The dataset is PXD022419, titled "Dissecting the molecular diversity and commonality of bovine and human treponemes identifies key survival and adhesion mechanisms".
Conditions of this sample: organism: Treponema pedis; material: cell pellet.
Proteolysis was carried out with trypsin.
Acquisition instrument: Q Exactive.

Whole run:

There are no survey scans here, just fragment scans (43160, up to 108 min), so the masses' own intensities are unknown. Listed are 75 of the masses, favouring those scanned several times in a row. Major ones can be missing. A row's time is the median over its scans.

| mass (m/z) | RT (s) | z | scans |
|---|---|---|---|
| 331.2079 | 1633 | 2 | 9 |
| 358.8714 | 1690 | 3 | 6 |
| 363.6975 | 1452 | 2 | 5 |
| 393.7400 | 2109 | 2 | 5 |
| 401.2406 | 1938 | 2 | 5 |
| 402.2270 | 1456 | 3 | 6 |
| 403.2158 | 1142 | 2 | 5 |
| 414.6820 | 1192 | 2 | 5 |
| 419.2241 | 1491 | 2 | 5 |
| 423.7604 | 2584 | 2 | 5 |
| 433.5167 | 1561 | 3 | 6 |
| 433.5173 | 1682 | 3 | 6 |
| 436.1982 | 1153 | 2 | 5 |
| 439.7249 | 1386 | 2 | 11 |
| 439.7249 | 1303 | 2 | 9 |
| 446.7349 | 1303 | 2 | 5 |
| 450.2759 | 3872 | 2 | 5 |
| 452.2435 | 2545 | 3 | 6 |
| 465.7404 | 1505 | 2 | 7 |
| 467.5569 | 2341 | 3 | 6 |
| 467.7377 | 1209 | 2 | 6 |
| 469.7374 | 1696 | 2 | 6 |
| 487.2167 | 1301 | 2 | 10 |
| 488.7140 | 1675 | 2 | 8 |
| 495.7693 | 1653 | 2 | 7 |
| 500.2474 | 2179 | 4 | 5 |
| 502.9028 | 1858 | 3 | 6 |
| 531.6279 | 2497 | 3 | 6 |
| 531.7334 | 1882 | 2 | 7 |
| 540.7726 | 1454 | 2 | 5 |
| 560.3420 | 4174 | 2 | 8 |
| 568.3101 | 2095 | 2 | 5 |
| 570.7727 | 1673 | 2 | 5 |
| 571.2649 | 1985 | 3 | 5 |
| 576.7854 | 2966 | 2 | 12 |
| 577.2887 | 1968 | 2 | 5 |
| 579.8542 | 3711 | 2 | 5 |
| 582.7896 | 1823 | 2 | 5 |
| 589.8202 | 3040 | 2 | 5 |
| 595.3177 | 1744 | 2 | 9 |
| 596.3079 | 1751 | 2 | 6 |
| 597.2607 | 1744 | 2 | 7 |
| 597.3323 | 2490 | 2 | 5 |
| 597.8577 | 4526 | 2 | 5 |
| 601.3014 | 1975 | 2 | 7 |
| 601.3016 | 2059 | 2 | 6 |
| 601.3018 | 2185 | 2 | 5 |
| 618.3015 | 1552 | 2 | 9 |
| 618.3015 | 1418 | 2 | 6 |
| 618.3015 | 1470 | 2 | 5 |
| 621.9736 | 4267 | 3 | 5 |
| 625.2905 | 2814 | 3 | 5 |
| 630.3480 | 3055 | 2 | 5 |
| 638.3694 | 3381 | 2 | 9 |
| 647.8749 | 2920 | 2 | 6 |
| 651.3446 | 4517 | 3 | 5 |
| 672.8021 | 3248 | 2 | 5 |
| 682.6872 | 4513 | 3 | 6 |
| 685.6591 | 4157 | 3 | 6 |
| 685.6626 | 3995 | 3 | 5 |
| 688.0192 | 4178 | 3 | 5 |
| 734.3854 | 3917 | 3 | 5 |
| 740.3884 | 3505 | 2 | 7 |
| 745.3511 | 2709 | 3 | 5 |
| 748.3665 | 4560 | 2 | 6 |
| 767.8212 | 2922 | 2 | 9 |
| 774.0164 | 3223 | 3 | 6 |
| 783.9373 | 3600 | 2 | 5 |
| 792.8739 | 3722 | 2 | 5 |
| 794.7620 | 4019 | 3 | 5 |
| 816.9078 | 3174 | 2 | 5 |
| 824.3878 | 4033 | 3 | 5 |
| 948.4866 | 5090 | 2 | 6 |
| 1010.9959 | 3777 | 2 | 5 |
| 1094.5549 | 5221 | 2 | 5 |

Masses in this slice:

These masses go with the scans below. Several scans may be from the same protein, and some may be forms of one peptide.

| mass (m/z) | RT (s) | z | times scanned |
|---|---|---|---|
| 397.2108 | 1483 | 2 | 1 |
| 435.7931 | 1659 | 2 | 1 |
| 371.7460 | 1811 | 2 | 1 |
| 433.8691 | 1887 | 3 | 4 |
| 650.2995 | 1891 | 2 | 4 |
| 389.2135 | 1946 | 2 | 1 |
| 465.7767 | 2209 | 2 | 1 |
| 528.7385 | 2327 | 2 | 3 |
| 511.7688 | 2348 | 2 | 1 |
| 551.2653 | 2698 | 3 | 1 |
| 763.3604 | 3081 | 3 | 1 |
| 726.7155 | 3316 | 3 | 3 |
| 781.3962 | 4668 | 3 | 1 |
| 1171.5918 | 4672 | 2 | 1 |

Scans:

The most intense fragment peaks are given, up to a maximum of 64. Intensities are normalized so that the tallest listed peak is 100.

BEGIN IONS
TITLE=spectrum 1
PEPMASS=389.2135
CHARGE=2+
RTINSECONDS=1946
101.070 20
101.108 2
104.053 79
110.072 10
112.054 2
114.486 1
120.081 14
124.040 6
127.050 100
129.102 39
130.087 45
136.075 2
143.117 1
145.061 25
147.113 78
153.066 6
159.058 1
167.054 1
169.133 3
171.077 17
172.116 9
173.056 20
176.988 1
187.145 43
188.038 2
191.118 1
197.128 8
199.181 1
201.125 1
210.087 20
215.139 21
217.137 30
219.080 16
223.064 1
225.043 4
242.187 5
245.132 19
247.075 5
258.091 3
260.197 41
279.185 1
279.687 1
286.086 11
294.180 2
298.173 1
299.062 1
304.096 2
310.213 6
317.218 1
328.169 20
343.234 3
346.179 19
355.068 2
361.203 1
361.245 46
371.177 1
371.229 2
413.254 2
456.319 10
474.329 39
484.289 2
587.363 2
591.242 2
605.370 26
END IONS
Marked peaks:
ion	m/z
y1	147.11
y2	260.20
y3	361.25
y4	474.33
y5	605.37
b2	173.06
b3	304.10
y1-H2O	129.10
y1-NH3	130.09
y2-H2O	242.19
y3-H2O	343.23
y4-H2O	456.32
y5-H2O	587.36
y5-H2O(2+)	294.18
b3-H2O	286.09
a2	145.06
internal LT-CO	187.15
internal LT-H2O	197.13
internal LT	215.14
internal ML-CO	217.14
internal DM-CO	219.08
internal ML	245.13
internal DM	247.08
internal MLT-H2O	328.17
internal MLT	346.18
K immonium	101.11
M immonium	104.05
Match: GDMLTIK, secure
Source protein: Uncharacterized protein (TPE_0981, S5ZLM0, Treponema pedis)

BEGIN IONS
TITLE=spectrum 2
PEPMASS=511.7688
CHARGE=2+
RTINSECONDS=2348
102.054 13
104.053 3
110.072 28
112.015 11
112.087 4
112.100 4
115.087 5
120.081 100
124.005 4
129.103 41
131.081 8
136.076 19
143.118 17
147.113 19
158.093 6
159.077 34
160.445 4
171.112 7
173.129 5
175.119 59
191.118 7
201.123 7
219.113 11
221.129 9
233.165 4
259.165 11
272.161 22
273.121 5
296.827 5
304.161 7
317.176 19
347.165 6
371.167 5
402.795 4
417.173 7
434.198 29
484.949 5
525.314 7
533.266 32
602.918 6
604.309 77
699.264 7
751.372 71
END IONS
Marked peaks:
ion	m/z
y1	175.12
y3	347.17
y4	434.20
y5	533.27
y6	604.31
y7	751.37
b2	159.08
b3	272.16
y1-NH3	158.09
y2-NH3	273.12
y4-NH3	417.17
a2	131.08
internal GL-CO	143.12
internal GL	171.11
internal FA-CO	191.12
internal FA	219.11
R-NH3 immonium	112.09
F immonium	120.08
Match: TGLFAVSGDR, secure
Source protein: Positive regulator of sigma(E), RseC/MucC (TPE_1863, S5ZNY1, Treponema pedis)

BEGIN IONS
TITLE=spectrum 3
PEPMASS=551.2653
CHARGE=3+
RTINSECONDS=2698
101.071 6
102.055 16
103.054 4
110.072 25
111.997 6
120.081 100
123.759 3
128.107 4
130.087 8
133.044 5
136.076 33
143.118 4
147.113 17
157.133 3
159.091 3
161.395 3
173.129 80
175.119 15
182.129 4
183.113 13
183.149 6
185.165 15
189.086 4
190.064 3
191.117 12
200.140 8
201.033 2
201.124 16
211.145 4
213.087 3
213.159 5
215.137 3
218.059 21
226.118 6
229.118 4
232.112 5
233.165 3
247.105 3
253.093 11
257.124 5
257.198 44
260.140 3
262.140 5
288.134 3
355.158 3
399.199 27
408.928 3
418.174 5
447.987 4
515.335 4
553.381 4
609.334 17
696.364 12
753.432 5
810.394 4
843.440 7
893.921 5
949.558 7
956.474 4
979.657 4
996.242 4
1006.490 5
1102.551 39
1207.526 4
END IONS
Marked peaks:
ion	m/z
y1	147.11
y2	262.14
y3	399.20
y5	609.33
y6	696.36
y7	843.44
y8	1006.49
b2	201.12
b4	418.17
y1-NH3	130.09
b2-H2O	183.11
a2	173.13
internal PI-CO	183.15
internal GC(cam)-CO	190.06
internal PI	211.15
internal GC(cam)	218.06
internal VE	229.12
internal HD	253.09
E immonium	102.06
H immonium	110.07
F immonium	120.08
C(cam) immonium	133.04
Y immonium	136.08
Match: SLGC(cam)VEYFSPIHDK, secure
Source protein: Cobyrinic acid a,c-diamide synthase (TPE_1166, S6A3L0, Treponema pedis)

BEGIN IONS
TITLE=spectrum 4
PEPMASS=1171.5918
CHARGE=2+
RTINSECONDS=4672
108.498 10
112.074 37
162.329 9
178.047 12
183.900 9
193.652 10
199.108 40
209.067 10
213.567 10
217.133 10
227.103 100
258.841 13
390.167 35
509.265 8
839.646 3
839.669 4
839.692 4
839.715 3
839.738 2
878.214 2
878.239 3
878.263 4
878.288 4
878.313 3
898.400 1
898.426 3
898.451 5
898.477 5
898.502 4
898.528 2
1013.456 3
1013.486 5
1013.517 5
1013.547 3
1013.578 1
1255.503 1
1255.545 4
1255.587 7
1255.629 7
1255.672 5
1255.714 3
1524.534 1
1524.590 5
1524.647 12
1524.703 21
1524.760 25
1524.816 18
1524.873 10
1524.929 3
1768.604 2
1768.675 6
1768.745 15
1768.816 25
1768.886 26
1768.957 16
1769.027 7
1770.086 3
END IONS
Marked peaks:
ion	m/z
y7	898.48
y10	1255.63
y13	1524.76
y15	1768.89
Match: LAPEYPFPTALEDLYNVYAR, probable
Source protein: Acetyl hydrolase (TPE_2323, S5ZQ75, Treponema pedis)

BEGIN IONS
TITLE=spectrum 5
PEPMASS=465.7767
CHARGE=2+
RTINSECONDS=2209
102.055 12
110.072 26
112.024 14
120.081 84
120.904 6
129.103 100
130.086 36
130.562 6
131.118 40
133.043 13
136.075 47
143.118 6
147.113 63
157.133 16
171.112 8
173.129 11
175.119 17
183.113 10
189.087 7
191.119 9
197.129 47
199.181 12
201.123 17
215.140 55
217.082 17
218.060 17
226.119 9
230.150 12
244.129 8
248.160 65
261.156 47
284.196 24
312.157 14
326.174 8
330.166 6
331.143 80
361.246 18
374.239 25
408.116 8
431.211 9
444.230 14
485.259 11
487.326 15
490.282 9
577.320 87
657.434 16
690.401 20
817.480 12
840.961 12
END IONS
Marked peaks:
ion	m/z
y1	147.11
y2	261.16
y3	374.24
y4	487.33
y6	657.43
b3	331.14
b4	444.23
y1-H2O	129.10
y1-NH3	130.09
y2-NH3	244.13
internal GII	284.20
C(cam) immonium	133.04
Match: IC(cam)GIILNK, secure
Source protein: Cobyrinic acid a,c-diamide synthase (TPE_1166, S6A3L0, Treponema pedis)

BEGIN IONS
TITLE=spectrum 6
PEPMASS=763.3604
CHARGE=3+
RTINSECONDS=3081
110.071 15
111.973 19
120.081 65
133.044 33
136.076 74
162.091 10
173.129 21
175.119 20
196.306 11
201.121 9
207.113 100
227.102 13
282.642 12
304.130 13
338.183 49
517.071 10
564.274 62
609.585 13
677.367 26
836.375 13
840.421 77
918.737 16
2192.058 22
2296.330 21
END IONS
Marked peaks:
ion	m/z
y1	175.12
y2	338.18
y4	564.27
y4(2+)	282.64
y5	677.37
y6	840.42
a2	207.11
internal SL-CO	173.13
internal SL	201.12
internal PE	227.10
H immonium	110.07
F immonium	120.08
C(cam) immonium	133.04
Y immonium	136.08
Match: SFC(cam)ASLAHESSASLYLPEYR, probable
Source protein: Acetyl hydrolase (TPE_2323, S5ZQ75, Treponema pedis)

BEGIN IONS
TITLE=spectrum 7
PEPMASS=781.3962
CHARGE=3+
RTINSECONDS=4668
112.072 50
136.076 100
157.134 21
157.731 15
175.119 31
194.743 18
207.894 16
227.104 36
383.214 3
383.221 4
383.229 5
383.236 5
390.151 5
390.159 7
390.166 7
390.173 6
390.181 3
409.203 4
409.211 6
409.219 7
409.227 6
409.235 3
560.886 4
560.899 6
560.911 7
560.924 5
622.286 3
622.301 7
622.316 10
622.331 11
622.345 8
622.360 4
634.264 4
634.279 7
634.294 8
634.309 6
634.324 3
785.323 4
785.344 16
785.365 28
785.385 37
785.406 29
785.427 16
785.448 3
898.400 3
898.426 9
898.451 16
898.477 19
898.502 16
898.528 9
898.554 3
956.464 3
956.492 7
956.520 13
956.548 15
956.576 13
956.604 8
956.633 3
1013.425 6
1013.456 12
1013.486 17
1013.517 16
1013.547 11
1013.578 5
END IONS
Marked peaks:
ion	m/z
y1	175.12
y3	409.22
y5	622.33
y7	898.48
a2	157.13
internal PTAL	383.23
internal PEY	390.17
Y immonium	136.08
Match: LAPEYPFPTALEDLYNVYAR, probable
Source protein: Acetyl hydrolase (TPE_2323, S5ZQ75, Treponema pedis)

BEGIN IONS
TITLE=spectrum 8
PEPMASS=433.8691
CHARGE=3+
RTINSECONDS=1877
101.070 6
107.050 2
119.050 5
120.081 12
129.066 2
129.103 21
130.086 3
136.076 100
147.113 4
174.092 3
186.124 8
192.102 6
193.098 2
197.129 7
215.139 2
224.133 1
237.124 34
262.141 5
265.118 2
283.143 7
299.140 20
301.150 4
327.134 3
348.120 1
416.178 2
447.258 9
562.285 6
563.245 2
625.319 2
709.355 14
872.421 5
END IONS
Marked peaks:
ion	m/z
y1	147.11
y2	262.14
y4	447.26
y4(2+)	224.13
y5	562.29
y6	709.36
y7	872.42
b2	265.12
y1-H2O	129.10
y1-NH3	130.09
a2	237.12
internal GK	186.12
internal YY-CO	299.14
internal DGK	301.15
internal YY	327.13
internal DGKD	416.18
F immonium	120.08
Y immonium	136.08
Match: TYYYFDGKDK, secure
Source protein: Uncharacterized protein (TPE_0981, S5ZLM0, Treponema pedis)

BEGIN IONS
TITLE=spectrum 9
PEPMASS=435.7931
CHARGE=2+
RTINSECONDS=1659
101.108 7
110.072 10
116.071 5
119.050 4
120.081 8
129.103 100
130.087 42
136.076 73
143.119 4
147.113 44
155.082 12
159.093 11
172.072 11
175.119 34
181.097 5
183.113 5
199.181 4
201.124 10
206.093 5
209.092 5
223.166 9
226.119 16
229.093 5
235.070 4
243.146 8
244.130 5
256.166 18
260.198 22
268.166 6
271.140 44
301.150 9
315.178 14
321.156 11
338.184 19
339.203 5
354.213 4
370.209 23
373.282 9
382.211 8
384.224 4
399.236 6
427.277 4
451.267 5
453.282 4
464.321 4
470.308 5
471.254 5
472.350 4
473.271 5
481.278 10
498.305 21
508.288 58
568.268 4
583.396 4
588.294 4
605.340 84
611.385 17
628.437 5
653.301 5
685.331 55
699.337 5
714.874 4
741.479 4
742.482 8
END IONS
Marked peaks:
ion	m/z
y1	147.11
y2	260.20
y3	373.28
y4	472.35
y6	628.44
y7	742.48
b2	243.15
b4	399.24
b5	498.31
b6	611.39
y1-H2O	129.10
y1-NH3	130.09
b2-NH3	226.12
b4-NH3	382.21
b5-NH3	481.28
a1	101.11
a5	470.31
a6	583.40
parent-NH3(2+)	427.28
internal GVV	256.17
internal NGV	271.14
internal NGVV	370.21
Match: KNGVVILK, secure
Source protein: Uncharacterized protein (TPE_0981, S5ZLM0, Treponema pedis)

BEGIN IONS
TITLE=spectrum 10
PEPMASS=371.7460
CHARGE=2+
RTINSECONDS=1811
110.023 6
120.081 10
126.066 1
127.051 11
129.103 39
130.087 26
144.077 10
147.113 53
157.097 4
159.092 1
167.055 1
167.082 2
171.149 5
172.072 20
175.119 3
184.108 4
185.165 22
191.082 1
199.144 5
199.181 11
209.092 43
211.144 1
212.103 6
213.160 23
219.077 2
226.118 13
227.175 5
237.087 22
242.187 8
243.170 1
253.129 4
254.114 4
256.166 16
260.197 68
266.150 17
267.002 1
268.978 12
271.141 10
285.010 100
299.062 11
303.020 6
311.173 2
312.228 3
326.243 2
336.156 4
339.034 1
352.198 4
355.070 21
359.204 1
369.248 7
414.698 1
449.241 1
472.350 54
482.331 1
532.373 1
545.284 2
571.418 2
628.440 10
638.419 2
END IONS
Relative to scan 9, the neutral mass is about 128.09 Da lighter. The peaks in common include scan 9's y1, y2, y4 and y6. Shifted by that mass: that scan's b4 to 271.14 (b3 here).
Marked peaks:
ion	m/z
y1	147.11
y2	260.20
y4	472.35
y5	571.42
y6	628.44
b2	172.07
b3	271.14
y1-H2O	129.10
y1-NH3	130.09
y2-H2O	242.19
y2-NH3	243.17
b3-H2O	253.13
b3-NH3	254.11
b4-H2O	352.20
a2	144.08
internal GVV	256.17
internal VVI	312.23
internal VIL	326.24
internal GVVI	369.25
Match: NGVVILK, secure
Source protein: Uncharacterized protein (TPE_0981, S5ZLM0, Treponema pedis)

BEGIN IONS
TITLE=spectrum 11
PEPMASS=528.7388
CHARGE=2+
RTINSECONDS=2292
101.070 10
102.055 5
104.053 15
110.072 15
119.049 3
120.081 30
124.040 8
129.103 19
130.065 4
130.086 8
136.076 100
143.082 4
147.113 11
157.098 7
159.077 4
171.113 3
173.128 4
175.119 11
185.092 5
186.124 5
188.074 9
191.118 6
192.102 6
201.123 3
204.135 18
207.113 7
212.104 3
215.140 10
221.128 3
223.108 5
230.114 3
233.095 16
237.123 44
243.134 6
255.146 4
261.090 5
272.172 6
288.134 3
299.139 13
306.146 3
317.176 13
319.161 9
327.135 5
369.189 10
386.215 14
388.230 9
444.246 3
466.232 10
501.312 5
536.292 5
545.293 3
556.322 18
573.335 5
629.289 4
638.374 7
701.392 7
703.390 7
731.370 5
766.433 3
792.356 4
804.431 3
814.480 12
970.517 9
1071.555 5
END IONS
Relative to scan 8, the neutral mass is about 243.12 Da lighter. Shared peaks include scan 8's y1. Moved by the same mass: scan 8's y4 to 204.14 (y2 here), y5 to 319.16 (y3 here), y6 to 466.23 (y4 here), y7 to 629.29 (y5 here).
Marked peaks:
ion	m/z
y1	147.11
y2	204.14
y3	319.16
y4	466.23
y5	629.29
y6	792.36
y1-H2O	129.10
y1-NH3	130.09
y2-H2O	186.12
y5-H2O(2+)	306.15
a2	237.12
F immonium	120.08
Y immonium	136.08
Match: TYYYFDGK, probable
Source protein: Uncharacterized protein (TPE_0981, S5ZLM0, Treponema pedis)

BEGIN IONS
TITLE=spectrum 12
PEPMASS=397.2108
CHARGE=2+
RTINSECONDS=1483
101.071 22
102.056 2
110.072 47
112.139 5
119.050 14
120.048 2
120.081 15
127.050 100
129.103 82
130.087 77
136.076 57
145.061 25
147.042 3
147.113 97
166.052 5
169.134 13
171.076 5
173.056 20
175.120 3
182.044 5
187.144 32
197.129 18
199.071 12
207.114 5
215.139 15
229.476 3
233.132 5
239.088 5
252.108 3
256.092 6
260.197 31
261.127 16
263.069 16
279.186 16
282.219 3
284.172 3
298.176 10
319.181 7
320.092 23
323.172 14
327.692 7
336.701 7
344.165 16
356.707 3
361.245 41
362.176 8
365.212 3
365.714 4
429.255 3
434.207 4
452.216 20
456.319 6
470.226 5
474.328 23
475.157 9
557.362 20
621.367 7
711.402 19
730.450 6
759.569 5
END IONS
Relative to scan 1, the neutral mass is about 15.99 Da heavier. Shared peaks include scan 1's b2, y1, y2, y3 and y4. Moved by the same mass: scan 1's b3 to 320.09, y5 to 621.37.
Marked peaks:
ion	m/z
y1	147.11
y2	260.20
y3	361.25
y4	474.33
y5	621.37
b2	173.06
b3	320.09
y1-H2O	129.10
y1-NH3	130.09
y4-H2O	456.32
b3-CH4SO	256.09
b5-CH4SO	470.23
a2	145.06
parent-CH4SO(2+)	365.21
internal M(ox)LT-H2O	344.17
internal M(ox)LT	362.18
Match: GDM(ox)LTIK, secure
Source protein: Uncharacterized protein (TPE_0981, S5ZLM0, Treponema pedis)

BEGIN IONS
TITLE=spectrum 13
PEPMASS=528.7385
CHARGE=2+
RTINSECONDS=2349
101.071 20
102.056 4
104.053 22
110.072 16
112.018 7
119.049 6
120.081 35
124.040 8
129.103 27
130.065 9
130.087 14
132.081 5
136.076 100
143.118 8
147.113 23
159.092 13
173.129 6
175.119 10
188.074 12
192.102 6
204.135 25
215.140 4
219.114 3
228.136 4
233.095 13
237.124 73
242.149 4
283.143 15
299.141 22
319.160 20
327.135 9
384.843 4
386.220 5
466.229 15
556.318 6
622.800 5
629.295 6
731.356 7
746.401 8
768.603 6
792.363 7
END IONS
Same precursor as scan 11. Recurring here: that scan's y1, y2, y3, y4, y5 and y6.
Marked peaks:
ion	m/z
y1	147.11
y2	204.14
y3	319.16
y4	466.23
y5	629.30
y6	792.36
y1-H2O	129.10
y1-NH3	130.09
a2	237.12
internal YY-CO	299.14
internal YY	327.14
F immonium	120.08
Y immonium	136.08
Match: TYYYFDGK, secure
Source protein: Uncharacterized protein (TPE_0981, S5ZLM0, Treponema pedis)

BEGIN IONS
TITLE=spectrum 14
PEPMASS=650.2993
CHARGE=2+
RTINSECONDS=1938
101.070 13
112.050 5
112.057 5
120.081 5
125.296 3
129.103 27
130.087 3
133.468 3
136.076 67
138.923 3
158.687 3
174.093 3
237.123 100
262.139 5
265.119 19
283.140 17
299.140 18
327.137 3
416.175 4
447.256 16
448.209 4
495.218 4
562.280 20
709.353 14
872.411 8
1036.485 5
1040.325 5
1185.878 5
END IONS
The same neutral mass as scan 8, at another charge. Shared peaks include scan 8's b2, y2, y4, y5, y6 and y7.
Marked peaks:
ion	m/z
y2	262.14
y4	447.26
y5	562.28
y6	709.35
y7	872.41
b2	265.12
y1-H2O	129.10
y1-NH3	130.09
a2	237.12
internal DGKD	416.18
F immonium	120.08
Y immonium	136.08
Match: TYYYFDGKDK, secure
Source protein: Uncharacterized protein (TPE_0981, S5ZLM0, Treponema pedis)

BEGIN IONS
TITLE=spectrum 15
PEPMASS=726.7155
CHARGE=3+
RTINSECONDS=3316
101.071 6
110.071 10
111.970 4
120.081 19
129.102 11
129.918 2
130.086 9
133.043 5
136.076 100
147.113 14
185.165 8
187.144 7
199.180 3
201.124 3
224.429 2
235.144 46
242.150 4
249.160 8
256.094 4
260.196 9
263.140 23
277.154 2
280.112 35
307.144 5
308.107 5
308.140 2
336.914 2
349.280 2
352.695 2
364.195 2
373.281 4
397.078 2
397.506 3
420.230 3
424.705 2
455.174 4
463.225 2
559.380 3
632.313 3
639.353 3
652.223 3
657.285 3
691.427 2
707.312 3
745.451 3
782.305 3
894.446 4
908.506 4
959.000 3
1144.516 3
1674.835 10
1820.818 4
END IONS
Marked peaks:
ion	m/z
y1	147.11
y2	260.20
y3	373.28
y3(2+)	187.14
y5	559.38
y7	745.45
y8	908.51
y15	1674.84
b2	263.14
y1-H2O	129.10
y1-NH3	130.09
a2	235.14
internal IQ	242.15
internal YI-CO	249.16
internal YI	277.15
Q immonium	101.07
H immonium	110.07
C(cam) immonium	133.04
Y immonium	136.08
Match: VYIQC(cam)GGHEILYADSVLLK, probable
Source protein: Acetyl hydrolase (TPE_2323, S5ZQ75, Treponema pedis)

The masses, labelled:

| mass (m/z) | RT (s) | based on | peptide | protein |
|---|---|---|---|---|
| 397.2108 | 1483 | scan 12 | GDM(ox)LTIK | Uncharacterized protein (S5ZLM0) |
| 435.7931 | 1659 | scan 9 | KNGVVILK | Uncharacterized protein (S5ZLM0) |
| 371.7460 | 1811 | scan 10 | NGVVILK | Uncharacterized protein (S5ZLM0) |
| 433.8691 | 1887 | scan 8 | TYYYFDGKDK | Uncharacterized protein (S5ZLM0) |
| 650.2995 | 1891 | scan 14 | TYYYFDGKDK | Uncharacterized protein (S5ZLM0) |
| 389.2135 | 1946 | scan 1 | GDMLTIK | Uncharacterized protein (S5ZLM0) |
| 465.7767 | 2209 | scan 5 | IC(cam)GIILNK | Cobyrinic acid a,c-diamide synthase (S6A3L0) |
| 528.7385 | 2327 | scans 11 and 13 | TYYYFDGK | Uncharacterized protein (S5ZLM0) |
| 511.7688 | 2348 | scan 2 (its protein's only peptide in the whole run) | TGLFAVSGDR | Positive regulator of sigma(E), RseC/MucC (S5ZNY1) (rests on one peptide) |
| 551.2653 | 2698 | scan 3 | SLGC(cam)VEYFSPIHDK | Cobyrinic acid a,c-diamide synthase (S6A3L0) |
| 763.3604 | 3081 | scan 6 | SFC(cam)ASLAHESSASLYLPEYR | Acetyl hydrolase (S5ZQ75) |
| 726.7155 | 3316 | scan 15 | VYIQC(cam)GGHEILYADSVLLK | Acetyl hydrolase (S5ZQ75) |
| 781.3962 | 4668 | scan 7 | LAPEYPFPTALEDLYNVYAR | Acetyl hydrolase (S5ZQ75) |
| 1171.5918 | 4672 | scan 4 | LAPEYPFPTALEDLYNVYAR | Acetyl hydrolase (S5ZQ75) |

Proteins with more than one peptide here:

- Scans 1, 8, 9, 10, 11, 12, 13 and 14: 5 peptides of Uncharacterized protein (TPE_0981, S5ZLM0, Treponema pedis). These scans cover residues 30-39 and 84-98 of its 113 residues.
- Scans 3 and 5: 2 peptides of Cobyrinic acid a,c-diamide synthase (TPE_1166, S6A3L0, Treponema pedis). These scans cover residues 140-147 and 259-272 of its 432 residues.
- Scans 4, 6, 7 and 15: 3 peptides of Acetyl hydrolase (TPE_2323, S5ZQ75, Treponema pedis). These scans cover residues 90-129 and 233-251 of its 303 residues.